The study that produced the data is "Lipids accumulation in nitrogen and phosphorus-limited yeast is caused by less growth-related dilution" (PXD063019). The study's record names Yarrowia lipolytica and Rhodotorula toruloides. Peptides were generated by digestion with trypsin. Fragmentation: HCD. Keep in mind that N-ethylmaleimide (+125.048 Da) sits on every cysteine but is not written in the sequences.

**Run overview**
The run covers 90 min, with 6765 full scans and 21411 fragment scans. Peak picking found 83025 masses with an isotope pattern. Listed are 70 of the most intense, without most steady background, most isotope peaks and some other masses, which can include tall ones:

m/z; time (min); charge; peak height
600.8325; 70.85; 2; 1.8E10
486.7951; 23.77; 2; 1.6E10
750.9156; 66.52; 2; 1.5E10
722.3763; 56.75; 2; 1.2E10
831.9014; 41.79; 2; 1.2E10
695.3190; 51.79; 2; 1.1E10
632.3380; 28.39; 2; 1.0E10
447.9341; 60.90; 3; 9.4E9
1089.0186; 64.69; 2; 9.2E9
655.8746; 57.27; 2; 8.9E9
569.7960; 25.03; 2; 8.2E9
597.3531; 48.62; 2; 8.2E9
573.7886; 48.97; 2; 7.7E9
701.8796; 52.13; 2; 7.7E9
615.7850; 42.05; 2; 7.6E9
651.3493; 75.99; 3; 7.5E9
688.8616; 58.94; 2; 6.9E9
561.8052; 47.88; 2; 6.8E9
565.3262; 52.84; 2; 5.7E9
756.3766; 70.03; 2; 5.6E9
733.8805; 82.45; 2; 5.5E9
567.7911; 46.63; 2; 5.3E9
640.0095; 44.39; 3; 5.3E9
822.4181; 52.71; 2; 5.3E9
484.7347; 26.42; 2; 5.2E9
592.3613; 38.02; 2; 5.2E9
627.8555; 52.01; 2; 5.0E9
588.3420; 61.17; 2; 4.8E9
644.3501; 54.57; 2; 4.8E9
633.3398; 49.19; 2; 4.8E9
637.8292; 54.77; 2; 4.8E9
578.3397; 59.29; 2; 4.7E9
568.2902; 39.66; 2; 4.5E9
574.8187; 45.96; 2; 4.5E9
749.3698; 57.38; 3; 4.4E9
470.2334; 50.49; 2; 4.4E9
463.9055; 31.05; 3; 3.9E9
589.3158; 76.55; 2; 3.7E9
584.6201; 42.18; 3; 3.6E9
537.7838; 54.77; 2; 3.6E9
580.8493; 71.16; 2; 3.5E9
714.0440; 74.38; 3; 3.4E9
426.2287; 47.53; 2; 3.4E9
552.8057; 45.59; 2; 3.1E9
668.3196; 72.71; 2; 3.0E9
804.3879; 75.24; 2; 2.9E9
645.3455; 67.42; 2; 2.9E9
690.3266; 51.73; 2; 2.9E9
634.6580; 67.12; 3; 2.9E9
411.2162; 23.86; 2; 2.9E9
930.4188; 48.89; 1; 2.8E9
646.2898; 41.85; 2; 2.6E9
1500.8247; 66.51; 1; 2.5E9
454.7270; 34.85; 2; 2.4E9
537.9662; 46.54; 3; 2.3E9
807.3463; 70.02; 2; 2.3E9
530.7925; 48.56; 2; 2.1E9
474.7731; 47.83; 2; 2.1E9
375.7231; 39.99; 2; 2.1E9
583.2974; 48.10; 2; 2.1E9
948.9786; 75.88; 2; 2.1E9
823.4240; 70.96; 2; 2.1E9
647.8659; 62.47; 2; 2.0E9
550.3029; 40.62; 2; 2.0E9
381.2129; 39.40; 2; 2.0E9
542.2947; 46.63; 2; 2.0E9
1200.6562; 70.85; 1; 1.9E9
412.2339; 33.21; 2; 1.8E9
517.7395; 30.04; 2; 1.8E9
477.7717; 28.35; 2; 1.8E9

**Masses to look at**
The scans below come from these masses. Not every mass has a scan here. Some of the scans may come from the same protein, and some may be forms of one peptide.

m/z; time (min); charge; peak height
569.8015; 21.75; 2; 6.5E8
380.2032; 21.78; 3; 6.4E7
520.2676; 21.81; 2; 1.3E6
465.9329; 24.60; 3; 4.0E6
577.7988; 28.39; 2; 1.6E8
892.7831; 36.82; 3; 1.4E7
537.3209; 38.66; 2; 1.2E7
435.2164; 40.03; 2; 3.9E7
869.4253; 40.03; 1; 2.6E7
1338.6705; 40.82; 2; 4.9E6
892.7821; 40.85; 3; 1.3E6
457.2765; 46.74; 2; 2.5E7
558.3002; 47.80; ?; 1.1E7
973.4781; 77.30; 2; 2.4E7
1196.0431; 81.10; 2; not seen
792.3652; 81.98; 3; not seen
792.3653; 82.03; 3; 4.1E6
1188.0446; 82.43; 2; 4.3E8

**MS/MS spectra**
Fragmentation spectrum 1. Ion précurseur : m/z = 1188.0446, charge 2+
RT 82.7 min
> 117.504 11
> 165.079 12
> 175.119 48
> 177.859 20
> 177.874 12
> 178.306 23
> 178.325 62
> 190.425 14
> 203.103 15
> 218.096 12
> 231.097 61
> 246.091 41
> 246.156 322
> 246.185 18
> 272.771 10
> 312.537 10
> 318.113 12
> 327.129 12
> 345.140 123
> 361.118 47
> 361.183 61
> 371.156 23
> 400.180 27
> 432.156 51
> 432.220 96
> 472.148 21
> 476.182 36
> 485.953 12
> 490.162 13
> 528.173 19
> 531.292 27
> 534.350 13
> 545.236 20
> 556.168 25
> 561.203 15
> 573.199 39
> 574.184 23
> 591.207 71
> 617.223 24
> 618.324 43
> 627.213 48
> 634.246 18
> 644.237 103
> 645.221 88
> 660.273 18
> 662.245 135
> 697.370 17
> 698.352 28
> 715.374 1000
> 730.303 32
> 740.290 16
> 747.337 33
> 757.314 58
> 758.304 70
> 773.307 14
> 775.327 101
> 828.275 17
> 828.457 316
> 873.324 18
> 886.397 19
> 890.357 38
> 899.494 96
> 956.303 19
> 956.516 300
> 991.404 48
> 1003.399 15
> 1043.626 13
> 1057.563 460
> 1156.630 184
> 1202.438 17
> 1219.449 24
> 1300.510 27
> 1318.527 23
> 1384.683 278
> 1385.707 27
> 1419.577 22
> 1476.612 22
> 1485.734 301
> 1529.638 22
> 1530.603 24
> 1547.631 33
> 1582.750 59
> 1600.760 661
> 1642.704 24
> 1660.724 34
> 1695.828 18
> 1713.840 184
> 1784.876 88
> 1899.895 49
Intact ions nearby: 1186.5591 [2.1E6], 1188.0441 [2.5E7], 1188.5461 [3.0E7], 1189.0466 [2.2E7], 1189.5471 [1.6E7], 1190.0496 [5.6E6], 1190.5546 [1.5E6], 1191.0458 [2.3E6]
Fragment matches: 175.119 [y1], 203.103 [a2], 218.096 [internal NM-CO], 231.097 [b2], 246.091 [internal NM], 246.156 [y2], 318.113 [internal MDA], 327.129 [b3-H2O], 345.140 [b3], 361.118 [internal NMD], 361.183 [y3], 432.156 [internal NMDA], 432.220 [y4], 476.182 [b4], 490.162 [internal ENMD], 531.292 [y5], 573.199 [b5-H2O], 574.184 [b5-NH3], 591.207 [b5], 618.324 [y6], 634.246 [a6], 644.237 [b6-H2O], 645.221 [b6-NH3], 662.245 [b6], 698.352 [y7-NH3], 715.374 [y7], 747.337 [a7], 757.314 [b7-H2O], 758.304 [b7-NH3], 775.327 [b7], 828.457 [y8], 873.324 [b8-NH3], 890.357 [b8], 899.494 [y9], 956.516 [y10], 991.404 [b9], 1057.563 [y11], 1156.630 [y12], 1202.438 [b10-NH3], 1219.449 [b10], 1300.510 [b11-H2O], 1318.527 [b11], 1384.683 [y13], 1419.577 [b12], 1485.734 [y14], 1530.603 [b14-NH3], 1547.631 [b14], 1582.750 [y15-H2O], 1600.760 [y15], 1642.704 [b15-H2O], 1660.724 [b15], 1695.828 [y16-H2O], 1713.840 [y16], 1784.876 [y17], 1899.895 [y18]
Leading candidate: TENMDAIDTCVTGALPSVADAR
ID confidence: 0.99

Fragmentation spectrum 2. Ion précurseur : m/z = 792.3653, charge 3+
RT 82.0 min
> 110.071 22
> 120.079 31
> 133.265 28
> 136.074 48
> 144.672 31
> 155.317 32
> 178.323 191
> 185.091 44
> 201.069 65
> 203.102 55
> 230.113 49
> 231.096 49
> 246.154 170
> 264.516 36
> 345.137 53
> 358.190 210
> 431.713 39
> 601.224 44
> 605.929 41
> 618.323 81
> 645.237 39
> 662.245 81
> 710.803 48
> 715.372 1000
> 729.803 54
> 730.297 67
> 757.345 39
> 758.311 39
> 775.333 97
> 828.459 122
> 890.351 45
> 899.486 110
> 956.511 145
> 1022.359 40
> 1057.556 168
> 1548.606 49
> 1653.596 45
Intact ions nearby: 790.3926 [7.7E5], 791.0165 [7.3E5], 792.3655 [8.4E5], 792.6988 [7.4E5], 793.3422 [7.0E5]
Same neutral mass as scan 1, in a different charge state. Recurring here: scan 1's b8, y2, y6, y7, y8, y9, y10 and y11.
Fragment matches: 185.091 [internal PS], 203.102 [a2], 230.113 [internal TGA], 231.096 [b2], 246.154 [y2], 345.137 [b3], 358.190 [y7++], 618.323 [y6], 662.245 [b6], 715.372 [y7], 758.311 [b7-NH3], 775.333 [b7], 828.459 [y8], 890.351 [b8], 899.486 [y9], 956.511 [y10], 1057.556 [y11]
Leading candidate: TENMDAIDTCVTGALPSVADAR
ID confidence: 0.99

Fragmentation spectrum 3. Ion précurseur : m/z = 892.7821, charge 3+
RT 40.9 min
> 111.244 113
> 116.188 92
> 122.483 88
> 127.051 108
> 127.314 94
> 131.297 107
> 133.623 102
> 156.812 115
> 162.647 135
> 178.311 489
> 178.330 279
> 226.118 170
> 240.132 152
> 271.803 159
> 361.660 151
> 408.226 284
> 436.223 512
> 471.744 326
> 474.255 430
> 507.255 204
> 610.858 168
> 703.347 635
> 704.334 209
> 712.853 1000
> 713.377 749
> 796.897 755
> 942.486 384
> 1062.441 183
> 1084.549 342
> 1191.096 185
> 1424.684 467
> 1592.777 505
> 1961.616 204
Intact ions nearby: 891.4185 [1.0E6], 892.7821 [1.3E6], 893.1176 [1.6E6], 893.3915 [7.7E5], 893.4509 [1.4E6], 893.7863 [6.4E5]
Fragment matches: 226.118 [internal PQ], 240.132 [internal AAP], 436.223 [b10++], 471.744 [b11++], 474.255 [y4], 507.255 [b12++], 703.347 [b8], 704.334 [y14-NH3++], 712.853 [y14++], 713.377 [y7], 796.897 [y16++], 942.486 [b11], 1084.549 [b13], 1191.096 [y26++], 1424.684 [y14], 1592.777 [y16]
Leading candidate: H[Oxidation]AAPPAAAPAAAAPAPQQEGTAPAAPTEK
ID confidence: 0.30

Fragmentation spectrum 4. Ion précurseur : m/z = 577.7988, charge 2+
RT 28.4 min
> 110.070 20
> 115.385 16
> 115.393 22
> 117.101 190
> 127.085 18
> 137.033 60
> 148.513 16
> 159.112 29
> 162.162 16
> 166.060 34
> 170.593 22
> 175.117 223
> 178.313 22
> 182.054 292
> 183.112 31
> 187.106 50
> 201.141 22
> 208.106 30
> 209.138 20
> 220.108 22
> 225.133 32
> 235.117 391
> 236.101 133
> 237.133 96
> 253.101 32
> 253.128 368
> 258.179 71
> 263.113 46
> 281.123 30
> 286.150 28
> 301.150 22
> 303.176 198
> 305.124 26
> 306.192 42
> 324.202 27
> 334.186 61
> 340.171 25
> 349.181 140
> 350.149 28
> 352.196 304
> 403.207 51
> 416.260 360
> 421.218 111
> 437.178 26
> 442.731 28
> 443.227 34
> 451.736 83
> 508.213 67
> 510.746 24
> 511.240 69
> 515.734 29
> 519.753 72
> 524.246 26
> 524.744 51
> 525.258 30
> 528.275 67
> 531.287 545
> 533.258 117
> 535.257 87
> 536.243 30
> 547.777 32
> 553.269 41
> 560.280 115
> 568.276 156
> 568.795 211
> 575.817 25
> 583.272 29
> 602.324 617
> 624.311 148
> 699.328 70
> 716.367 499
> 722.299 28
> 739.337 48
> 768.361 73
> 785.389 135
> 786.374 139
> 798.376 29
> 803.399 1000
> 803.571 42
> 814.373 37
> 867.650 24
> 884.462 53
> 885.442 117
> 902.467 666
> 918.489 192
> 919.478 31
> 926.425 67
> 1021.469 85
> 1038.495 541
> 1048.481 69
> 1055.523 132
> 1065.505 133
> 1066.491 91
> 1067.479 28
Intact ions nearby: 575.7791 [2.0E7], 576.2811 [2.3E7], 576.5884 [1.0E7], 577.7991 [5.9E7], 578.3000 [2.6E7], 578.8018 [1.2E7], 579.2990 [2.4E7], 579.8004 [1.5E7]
Fragment matches: 110.070 [immonium H], 159.112 [internal VS-CO], 175.117 [y1], 187.106 [internal VS], 225.133 [a2], 235.117 [b2-H2O], 253.128 [b2], 286.150 [y2-NH3], 301.150 [internal VSN], 303.176 [y2], 324.202 [a3], 334.186 [b3-H2O], 352.196 [b3], 416.260 [y3], 421.218 [b4-H2O], 442.731 [y8-H2O++], 443.227 [y8-NH3++], 451.736 [y8++], 519.753 [y9-NH3++], 531.287 [y4], 535.257 [b5-H2O], 536.243 [b5-NH3], 553.269 [b5], 568.795 [prec-H2O++], 602.324 [y5], 624.311 [b6], 716.367 [y6], 722.299 [b7-NH3], 739.337 [b7], 785.389 [y7-H2O], 786.374 [y7-NH3], 803.399 [y7], 884.462 [y8-H2O], 885.442 [y8-NH3], 902.467 [y8], 1038.495 [y9-NH3], 1055.523 [y9]
Leading candidate: VH[Oxidation]VSNADLQR
ID confidence: 0.90

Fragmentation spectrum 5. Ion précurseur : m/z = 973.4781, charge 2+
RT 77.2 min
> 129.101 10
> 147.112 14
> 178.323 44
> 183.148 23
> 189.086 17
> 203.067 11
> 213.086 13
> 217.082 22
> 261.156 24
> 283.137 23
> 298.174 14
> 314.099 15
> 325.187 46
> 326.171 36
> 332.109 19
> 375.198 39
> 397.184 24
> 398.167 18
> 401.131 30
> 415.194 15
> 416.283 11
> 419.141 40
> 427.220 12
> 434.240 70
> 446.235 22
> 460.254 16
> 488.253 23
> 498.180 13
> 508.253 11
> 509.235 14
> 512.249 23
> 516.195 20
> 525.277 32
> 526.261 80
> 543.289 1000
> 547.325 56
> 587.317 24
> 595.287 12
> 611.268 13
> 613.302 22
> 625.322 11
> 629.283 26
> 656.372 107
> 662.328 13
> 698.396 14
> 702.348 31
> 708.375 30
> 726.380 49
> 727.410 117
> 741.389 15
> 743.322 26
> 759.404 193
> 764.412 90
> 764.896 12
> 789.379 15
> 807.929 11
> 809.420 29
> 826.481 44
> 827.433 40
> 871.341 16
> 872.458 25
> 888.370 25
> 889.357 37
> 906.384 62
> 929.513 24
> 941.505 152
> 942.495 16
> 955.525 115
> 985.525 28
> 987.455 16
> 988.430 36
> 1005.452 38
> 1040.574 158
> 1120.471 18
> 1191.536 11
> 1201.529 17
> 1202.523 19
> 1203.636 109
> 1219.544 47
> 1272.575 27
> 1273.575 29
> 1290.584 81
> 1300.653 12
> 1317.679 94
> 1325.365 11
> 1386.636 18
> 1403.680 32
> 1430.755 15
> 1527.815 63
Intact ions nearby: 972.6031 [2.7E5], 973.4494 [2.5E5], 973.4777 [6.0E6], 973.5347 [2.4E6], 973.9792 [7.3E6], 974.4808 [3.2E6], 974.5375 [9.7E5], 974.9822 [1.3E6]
Fragment matches: 129.101 [y1-H2O], 147.112 [y1], 189.086 [a2], 203.067 [internal DS], 217.082 [b2], 261.156 [y2], 298.174 [internal SPL], 314.099 [b3-H2O], 325.187 [internal PLN], 332.109 [b3], 375.198 [y3], 397.184 [internal PANN], 401.131 [b4-H2O], 419.141 [b4], 446.235 [y4], 488.253 [internal PLNY], 498.180 [b5-H2O], 516.195 [b5], 526.261 [y5-NH3], 543.289 [y5], 587.317 [internal PLNYV], 611.268 [b6-H2O], 629.283 [b6], 656.372 [y6], 702.348 [internal PLNYVD], 727.410 [y7], 743.322 [b7], 764.412 [y14++], 807.929 [y15++], 826.481 [y8], 888.370 [b8-H2O], 889.357 [b8-NH3], 906.384 [b8], 941.505 [y9], 988.430 [b9-NH3], 1005.452 [b9], 1040.574 [y10], 1120.471 [b10], 1201.529 [b11-H2O], 1202.523 [b11-NH3], 1203.636 [y11], 1219.544 [b11], 1272.575 [b12-H2O], 1273.575 [b12-H2O M+1], 1290.584 [b12], 1300.653 [y12-NH3], 1317.679 [y12], 1386.636 [b13-NH3], 1403.680 [b13], 1430.755 [y13], 1527.815 [y14]
Leading candidate: DTDSPLNYVDVAIPANNK
ID confidence: 0.99

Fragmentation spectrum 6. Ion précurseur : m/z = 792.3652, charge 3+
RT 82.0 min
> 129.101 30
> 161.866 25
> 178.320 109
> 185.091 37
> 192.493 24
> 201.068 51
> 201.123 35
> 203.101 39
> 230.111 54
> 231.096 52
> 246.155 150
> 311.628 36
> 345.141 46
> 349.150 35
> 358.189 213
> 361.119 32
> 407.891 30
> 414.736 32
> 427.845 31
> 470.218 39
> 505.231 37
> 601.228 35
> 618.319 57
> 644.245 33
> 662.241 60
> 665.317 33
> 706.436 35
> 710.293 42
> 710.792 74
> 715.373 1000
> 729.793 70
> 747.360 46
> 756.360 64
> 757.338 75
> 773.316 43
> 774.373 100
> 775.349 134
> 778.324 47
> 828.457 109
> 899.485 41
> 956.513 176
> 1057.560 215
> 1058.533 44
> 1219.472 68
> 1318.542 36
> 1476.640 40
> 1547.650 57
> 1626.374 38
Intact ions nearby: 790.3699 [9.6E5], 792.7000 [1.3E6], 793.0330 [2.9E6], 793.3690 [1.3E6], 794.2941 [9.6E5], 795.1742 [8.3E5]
Same precursor as scan 2 and at about the same time. The peaks in common include that scan's y2, y6, y7, y7++, y8, y9, y10 and y11.
Fragment matches: 185.091 [internal PS], 201.123 [internal VT], 203.101 [a2], 230.111 [internal TGA], 231.096 [b2], 246.155 [y2], 345.141 [b3], 358.189 [y7++], 361.119 [internal NMD], 414.736 [y8++], 618.319 [y6], 644.245 [b6-H2O], 662.241 [b6], 715.373 [y7], 828.457 [y8], 899.485 [y9], 956.513 [y10], 1057.560 [y11], 1219.472 [b10], 1318.542 [b11], 1547.650 [b14]
Leading candidate: TENMDAIDTCVTGALPSVADAR
ID confidence: 0.99

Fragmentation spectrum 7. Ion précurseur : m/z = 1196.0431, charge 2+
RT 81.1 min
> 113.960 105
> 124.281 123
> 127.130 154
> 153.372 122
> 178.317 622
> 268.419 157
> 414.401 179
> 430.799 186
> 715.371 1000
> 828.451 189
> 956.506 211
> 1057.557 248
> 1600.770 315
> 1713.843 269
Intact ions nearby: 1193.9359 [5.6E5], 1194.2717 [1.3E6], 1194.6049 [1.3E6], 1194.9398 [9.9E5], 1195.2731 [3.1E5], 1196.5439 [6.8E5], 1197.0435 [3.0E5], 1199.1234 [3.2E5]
Against scan 1, the neutral mass is about 16.00 Da heavier. The peaks in common include that scan's y7, y8, y10, y11, y15 and y16.
Fragment matches: 715.371 [y7], 828.451 [y8], 956.506 [y10], 1057.557 [y11], 1600.770 [y15], 1713.843 [y16]
Leading candidate: TENM[Oxidation]DAIDTCVTGALPSVADAR
ID confidence: 0.90

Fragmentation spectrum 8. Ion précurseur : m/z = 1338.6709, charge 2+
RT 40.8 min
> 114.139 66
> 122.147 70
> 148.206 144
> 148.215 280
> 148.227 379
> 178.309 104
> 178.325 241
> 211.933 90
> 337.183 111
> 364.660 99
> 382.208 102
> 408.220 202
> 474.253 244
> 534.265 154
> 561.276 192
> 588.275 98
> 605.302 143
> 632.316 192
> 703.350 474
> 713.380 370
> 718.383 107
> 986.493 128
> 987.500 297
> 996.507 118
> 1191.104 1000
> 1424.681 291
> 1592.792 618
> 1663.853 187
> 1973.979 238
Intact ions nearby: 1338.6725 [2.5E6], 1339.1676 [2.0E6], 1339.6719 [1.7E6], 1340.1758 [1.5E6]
Fragment matches: 337.183 [internal AAPP], 382.208 [internal PAAAA], 408.220 [internal PPAAA], 474.253 [y4], 561.276 [b6], 632.316 [b7], 703.350 [b8], 713.380 [y7], 987.500 [y21++], 1191.104 [y26++], 1424.681 [y14], 1592.792 [y16], 1663.853 [y17], 1973.979 [y21]
Leading candidate: H[Oxidation]AAPPAAAPAAAAPAPQQEGTAPAAPTEK
ID confidence: 0.35

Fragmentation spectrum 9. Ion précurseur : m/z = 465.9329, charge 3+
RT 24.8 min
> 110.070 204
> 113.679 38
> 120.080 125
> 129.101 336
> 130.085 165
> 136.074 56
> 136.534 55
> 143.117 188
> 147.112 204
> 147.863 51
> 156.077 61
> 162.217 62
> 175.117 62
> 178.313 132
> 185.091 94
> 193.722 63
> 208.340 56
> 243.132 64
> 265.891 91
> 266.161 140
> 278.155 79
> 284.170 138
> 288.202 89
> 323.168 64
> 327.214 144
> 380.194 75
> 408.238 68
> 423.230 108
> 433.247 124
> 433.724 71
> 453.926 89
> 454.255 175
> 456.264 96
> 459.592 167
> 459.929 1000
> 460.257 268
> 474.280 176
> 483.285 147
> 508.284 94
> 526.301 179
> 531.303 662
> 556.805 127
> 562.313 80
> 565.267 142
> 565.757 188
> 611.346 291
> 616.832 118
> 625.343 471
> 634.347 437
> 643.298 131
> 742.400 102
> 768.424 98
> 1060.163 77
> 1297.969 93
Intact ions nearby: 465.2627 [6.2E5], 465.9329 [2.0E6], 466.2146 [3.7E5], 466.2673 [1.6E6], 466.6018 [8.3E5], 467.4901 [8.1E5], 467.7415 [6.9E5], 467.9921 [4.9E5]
Fragment matches: 110.070 [immonium H], 120.080 [immonium F], 129.101 [y1-H2O], 130.085 [y1-NH3], 147.112 [y1], 243.132 [internal LE], 266.161 [y2-H2O], 284.170 [y2], 327.214 [b3], 380.194 [internal LEH], 433.247 [y7++], 456.264 [b4-H2O], 459.929 [prec-H2O+++], 460.257 [prec-NH3+++], 474.280 [b4], 483.285 [b9-H2O++], 508.284 [y4-H2O], 526.301 [y4], 531.303 [b5], 556.805 [b10++], 611.346 [y11-H2O++], 616.832 [b11-NH3++], 625.343 [b11++], 742.400 [b7], 768.424 [y6]
Leading candidate: RGIFGPNKLEHK
ID confidence: 0.98

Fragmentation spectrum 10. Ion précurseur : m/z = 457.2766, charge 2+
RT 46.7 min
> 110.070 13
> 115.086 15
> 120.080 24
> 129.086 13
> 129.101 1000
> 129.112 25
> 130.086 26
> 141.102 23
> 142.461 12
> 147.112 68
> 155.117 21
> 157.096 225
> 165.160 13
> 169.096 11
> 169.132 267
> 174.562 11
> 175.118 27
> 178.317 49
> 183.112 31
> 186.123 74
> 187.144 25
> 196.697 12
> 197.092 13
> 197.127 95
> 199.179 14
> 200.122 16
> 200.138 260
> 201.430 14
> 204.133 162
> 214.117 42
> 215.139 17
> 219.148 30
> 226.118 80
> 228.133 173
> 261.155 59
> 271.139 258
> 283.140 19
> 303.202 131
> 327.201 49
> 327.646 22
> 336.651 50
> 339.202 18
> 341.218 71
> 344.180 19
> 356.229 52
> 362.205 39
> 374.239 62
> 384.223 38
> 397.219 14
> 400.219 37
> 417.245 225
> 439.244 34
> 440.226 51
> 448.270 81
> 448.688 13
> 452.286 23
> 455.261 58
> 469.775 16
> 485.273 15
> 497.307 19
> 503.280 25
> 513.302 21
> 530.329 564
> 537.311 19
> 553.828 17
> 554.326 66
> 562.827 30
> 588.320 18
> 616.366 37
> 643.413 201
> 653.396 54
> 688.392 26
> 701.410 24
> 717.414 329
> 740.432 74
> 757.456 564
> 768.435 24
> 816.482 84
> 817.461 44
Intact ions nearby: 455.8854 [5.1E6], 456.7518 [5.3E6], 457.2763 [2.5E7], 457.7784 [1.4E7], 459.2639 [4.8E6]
Fragment matches: 129.101 [a2], 130.086 [y1-NH3], 147.112 [y1], 157.096 [b2], 186.123 [y2-H2O], 200.138 [internal NI-CO], 204.133 [y2], 214.117 [internal VN], 228.133 [internal NI], 271.139 [b3], 303.202 [y3], 327.201 [internal VNI], 341.218 [internal NII], 356.229 [a4], 384.223 [b4], 400.219 [y4-NH3], 417.245 [y4], 448.270 [prec-H2O++], 455.261 [internal NIIN], 497.307 [b5], 513.302 [y5-NH3], 530.329 [y5], 643.413 [y6], 740.432 [y7-NH3], 757.456 [y7]
Leading candidate: GVNIINVGK
ID confidence: 0.99

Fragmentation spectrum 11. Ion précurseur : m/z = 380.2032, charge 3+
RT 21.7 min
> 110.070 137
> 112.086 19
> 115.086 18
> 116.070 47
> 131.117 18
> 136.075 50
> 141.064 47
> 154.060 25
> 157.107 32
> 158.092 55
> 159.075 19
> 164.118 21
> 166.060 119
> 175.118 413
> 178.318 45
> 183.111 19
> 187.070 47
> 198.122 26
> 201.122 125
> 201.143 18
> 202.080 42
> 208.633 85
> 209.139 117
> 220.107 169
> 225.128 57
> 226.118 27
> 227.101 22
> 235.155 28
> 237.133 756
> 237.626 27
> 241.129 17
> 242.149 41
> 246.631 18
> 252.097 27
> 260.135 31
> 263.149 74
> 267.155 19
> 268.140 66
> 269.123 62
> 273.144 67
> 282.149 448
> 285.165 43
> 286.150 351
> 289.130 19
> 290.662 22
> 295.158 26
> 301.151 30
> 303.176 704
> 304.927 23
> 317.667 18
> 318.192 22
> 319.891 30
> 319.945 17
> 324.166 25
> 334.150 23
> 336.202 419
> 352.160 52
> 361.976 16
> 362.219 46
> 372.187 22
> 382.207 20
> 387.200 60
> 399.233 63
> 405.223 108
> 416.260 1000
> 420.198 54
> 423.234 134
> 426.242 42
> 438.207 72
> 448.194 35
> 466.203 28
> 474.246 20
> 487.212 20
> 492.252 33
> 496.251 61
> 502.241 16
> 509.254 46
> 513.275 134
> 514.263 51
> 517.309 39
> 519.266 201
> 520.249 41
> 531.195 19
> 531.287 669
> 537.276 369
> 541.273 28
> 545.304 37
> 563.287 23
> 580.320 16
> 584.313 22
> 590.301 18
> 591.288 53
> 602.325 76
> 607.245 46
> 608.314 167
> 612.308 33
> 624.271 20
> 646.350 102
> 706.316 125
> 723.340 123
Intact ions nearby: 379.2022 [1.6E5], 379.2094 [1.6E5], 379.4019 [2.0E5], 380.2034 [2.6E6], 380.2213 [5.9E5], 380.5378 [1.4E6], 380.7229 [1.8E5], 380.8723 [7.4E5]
Against scan 4, this peptide measures about 16.00 Da lighter. Shared peaks include that scan's y1, y2, y3, y4 and y5. Moved by the same mass: that scan's b2 to 237.133, b3 to 336.202, b5 to 537.276, b6 to 608.314, b7 to 723.340.
Fragment matches: 110.070 [immonium H], 112.086 [immonium R-NH3], 157.107 [y1-H2O], 158.092 [y1-NH3], 159.075 [internal AD-CO], 175.118 [y1], 187.070 [internal AD], 202.080 [internal SN], 208.633 [y3++], 209.139 [a2], 237.133 [b2], 242.149 [internal LQ], 260.135 [b5-H2O++], 285.165 [y2-H2O], 286.150 [y2-NH3], 301.151 [internal VSN], 303.176 [y2], 318.192 [b3-H2O], 324.166 [internal HVS], 336.202 [b3], 372.187 [internal VSNA], 399.233 [y3-NH3], 405.223 [b4-H2O], 416.260 [y3], 423.234 [b4], 438.207 [internal HVSN], 513.275 [y4-H2O], 514.263 [y4-NH3], 519.266 [b5-H2O], 520.249 [b5-NH3], 531.287 [y4], 537.276 [b5], 580.320 [a6], 584.313 [y5-H2O], 590.301 [b6-H2O], 591.288 [b6-NH3], 602.325 [y5], 608.314 [b6], 706.316 [b7-NH3], 723.340 [b7]
Leading candidate: VHVSNADLQR
ID confidence: 0.99

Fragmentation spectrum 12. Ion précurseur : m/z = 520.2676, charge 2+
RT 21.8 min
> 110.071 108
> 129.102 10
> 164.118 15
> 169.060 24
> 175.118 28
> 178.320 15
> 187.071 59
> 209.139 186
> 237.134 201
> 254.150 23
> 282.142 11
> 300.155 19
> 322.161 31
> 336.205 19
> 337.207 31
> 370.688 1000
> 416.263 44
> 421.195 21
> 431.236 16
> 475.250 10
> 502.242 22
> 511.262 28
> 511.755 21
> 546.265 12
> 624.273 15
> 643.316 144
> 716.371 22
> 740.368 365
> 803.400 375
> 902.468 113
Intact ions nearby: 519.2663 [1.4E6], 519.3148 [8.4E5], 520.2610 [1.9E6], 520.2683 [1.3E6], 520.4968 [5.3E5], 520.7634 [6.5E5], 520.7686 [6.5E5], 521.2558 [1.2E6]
Against scan 11, the neutral mass is about 99.07 Da lighter. Recurring here: scan 11's y1 and y3. Shifted by that mass: that scan's b3 to 237.134 (b2 here), b7 to 624.273 (b6 here).
Fragment matches: 110.071 [immonium H], 175.118 [y1], 209.139 [a2], 237.134 [b2], 300.155 [internal ADL], 416.263 [y3], 511.262 [prec-H2O++], 511.755 [prec-NH3++], 624.273 [b6], 716.371 [y6], 803.400 [y7], 902.468 [y8]
Leading candidate: HVSNADLQR
ID confidence: 0.99

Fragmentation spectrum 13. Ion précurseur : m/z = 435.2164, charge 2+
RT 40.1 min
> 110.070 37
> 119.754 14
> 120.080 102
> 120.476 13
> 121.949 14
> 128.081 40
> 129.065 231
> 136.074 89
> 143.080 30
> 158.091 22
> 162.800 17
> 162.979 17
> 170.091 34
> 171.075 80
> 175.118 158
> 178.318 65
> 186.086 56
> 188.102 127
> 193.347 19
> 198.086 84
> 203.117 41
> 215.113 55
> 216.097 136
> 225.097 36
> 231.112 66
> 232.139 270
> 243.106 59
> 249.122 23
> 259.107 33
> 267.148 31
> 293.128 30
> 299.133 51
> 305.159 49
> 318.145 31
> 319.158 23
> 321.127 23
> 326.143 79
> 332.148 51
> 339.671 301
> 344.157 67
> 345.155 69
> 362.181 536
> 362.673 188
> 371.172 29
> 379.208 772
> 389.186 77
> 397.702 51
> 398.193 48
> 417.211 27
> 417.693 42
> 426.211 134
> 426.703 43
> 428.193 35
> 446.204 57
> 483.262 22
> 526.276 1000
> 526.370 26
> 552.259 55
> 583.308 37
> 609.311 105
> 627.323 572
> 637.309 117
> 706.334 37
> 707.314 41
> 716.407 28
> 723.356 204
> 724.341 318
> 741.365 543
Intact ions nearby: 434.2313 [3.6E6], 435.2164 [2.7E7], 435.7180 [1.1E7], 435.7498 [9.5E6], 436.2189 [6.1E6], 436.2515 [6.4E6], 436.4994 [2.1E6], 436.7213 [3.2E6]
Fragment matches: 120.080 [immonium F], 129.065 [b2], 158.091 [y1-NH3], 175.118 [y1], 186.086 [internal AN], 188.102 [internal NT-CO], 198.086 [internal NT-H2O], 215.113 [a3], 216.097 [internal NT], 225.097 [b3-H2O], 231.112 [internal TF-H2O], 232.139 [y2], 243.106 [b3], 249.122 [internal TF], 305.159 [y5-H2O++], 326.143 [b4-H2O], 344.157 [b4], 362.181 [y3-NH3], 362.673 [y6-NH3++], 379.208 [y3], 397.702 [y7-H2O++], 398.193 [y7-NH3++], 426.211 [prec-H2O++], 426.703 [prec-NH3++], 526.276 [y4], 609.311 [y5-H2O], 627.323 [y5], 723.356 [y6-H2O], 724.341 [y6-NH3], 741.365 [y6]
Leading candidate: GANTFFGR
ID confidence: 0.99

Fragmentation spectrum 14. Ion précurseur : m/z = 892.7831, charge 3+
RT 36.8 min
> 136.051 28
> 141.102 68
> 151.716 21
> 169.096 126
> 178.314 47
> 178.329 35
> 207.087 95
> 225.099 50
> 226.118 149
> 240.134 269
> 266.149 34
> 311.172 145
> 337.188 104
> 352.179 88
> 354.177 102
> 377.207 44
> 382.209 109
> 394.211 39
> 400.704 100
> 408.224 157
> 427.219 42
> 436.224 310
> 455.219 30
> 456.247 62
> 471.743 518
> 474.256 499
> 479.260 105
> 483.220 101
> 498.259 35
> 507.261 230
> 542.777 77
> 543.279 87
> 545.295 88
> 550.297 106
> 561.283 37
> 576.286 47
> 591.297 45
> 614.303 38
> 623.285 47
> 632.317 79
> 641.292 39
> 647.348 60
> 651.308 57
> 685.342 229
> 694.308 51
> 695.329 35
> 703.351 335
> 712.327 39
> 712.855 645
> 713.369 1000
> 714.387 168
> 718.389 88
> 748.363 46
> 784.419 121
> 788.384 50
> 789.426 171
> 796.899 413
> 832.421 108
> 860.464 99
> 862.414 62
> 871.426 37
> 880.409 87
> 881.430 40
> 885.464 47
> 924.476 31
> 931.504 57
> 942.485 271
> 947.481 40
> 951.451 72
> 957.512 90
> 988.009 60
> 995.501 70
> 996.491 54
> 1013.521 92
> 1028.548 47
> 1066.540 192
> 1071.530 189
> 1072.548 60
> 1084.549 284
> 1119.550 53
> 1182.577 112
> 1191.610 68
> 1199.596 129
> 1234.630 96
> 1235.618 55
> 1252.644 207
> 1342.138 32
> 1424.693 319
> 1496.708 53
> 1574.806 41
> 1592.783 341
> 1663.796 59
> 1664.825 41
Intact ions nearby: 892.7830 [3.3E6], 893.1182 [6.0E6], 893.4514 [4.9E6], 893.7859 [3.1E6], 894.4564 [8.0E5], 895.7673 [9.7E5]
Fragment matches: 141.102 [internal AP-CO], 169.096 [internal AP], 207.087 [b2-H2O], 225.099 [b2], 226.118 [internal PQ], 240.134 [internal AAP], 266.149 [internal APP], 311.172 [internal PAAA], 337.188 [internal AAPP], 352.179 [b8++], 354.177 [internal PQQ], 377.207 [y3], 382.209 [internal PAAAA], 394.211 [internal PAPQ], 400.704 [b9++], 408.224 [internal PPAAA], 427.219 [b10-H2O++], 436.224 [b10++], 456.247 [y4-H2O], 471.743 [b11++], 474.256 [y4], 479.260 [internal PAAAPA], 483.220 [internal PQQE], 498.259 [b12-H2O++], 507.261 [b12++], 542.777 [b13++], 543.279 [b13++ M+1], 545.295 [y5], 561.283 [b6], 591.297 [b14++], 614.303 [b7-H2O], 632.317 [b7], 641.292 [internal PQQEGT], 651.308 [internal PAPQQE], 685.342 [b8-H2O], 703.351 [b8], 712.855 [y14++], 713.369 [y7], 748.363 [y15++], 784.419 [y8], 788.384 [y16-NH3++], 796.899 [y16++], 832.421 [y17++], 871.426 [b10], 885.464 [y9], 924.476 [b11-H2O], 942.485 [b11], 995.501 [b12-H2O], 1013.521 [b12], 1066.540 [b24++], 1071.530 [y11], 1084.549 [b13], 1182.577 [y12-NH3], 1199.596 [y12], 1234.630 [b15-H2O], 1252.644 [b15], 1424.693 [y14], 1574.806 [y16-H2O], 1592.783 [y16], 1663.796 [y17]
Leading candidate: H[Oxidation]AAPPAAAPAAAAPAPQQEGTAPAAPTEK
ID confidence: 0.75

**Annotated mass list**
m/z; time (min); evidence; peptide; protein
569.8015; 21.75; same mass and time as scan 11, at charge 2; VHVSNADLQR; Plasma membrane ATPase (A0A0K3C9M6)
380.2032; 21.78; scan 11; VHVSNADLQR; Plasma membrane ATPase (A0A0K3C9M6)
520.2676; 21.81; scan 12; HVSNADLQR; Plasma membrane ATPase (A0A0K3C9M6)
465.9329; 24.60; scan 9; RGIFGPNKLEHK; Plasma membrane ATPase (A0A0K3C9M6)
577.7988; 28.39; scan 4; VH[Oxidation]VSNADLQR; Plasma membrane ATPase (A0A0K3C9M6)
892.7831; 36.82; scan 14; H[Oxidation]AAPPAAAPAAAAPAPQQEGTAPAAPTEK (uncertain); Plasma membrane ATPase (A0A0K3C9M6), if the peptide is right
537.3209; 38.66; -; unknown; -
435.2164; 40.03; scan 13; GANTFFGR; Plasma membrane ATPase (A0A0K3C9M6)
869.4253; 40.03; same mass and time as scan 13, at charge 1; GANTFFGR; Plasma membrane ATPase (A0A0K3C9M6)
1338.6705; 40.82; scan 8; H[Oxidation]AAPPAAAPAAAAPAPQQEGTAPAAPTEK (only a guess); Plasma membrane ATPase (A0A0K3C9M6), if the peptide is right
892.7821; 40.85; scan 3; H[Oxidation]AAPPAAAPAAAAPAPQQEGTAPAAPTEK (only a guess); Plasma membrane ATPase (A0A0K3C9M6), if the peptide is right
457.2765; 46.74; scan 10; GVNIINVGK; Small ribosomal subunit protein uS2 (A0A061AVR2)
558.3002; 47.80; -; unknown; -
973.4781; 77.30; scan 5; DTDSPLNYVDVAIPANNK; Small ribosomal subunit protein uS2 (A0A061AVR2)
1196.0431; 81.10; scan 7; TENM[Oxidation]DAIDTCVTGALPSVADAR; Plasma membrane ATPase (A0A0K3C9M6)
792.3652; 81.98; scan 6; TENMDAIDTCVTGALPSVADAR; Plasma membrane ATPase (A0A0K3C9M6)
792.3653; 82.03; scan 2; TENMDAIDTCVTGALPSVADAR; Plasma membrane ATPase (A0A0K3C9M6)
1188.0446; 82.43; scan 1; TENMDAIDTCVTGALPSVADAR; Plasma membrane ATPase (A0A0K3C9M6)

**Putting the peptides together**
- Scans 1, 2, 4, 6, 7, 9, 11, 12 and 13: 5 peptides of Plasma membrane ATPase (FGENESH: predicted gene_4.96, A0A0K3C9M6). These scans cover residues 117-128, 290-297, 443-464 and 977-986 of its 1001 residues. Scans 3, 8 and 14 may belong here too.
- Scans 5 and 10: 2 peptides of Small ribosomal subunit protein uS2 (FGENESH: predicted gene_3.346, A0A061AVR2). These scans cover residues 47-55 and 151-168 of its 293 residues.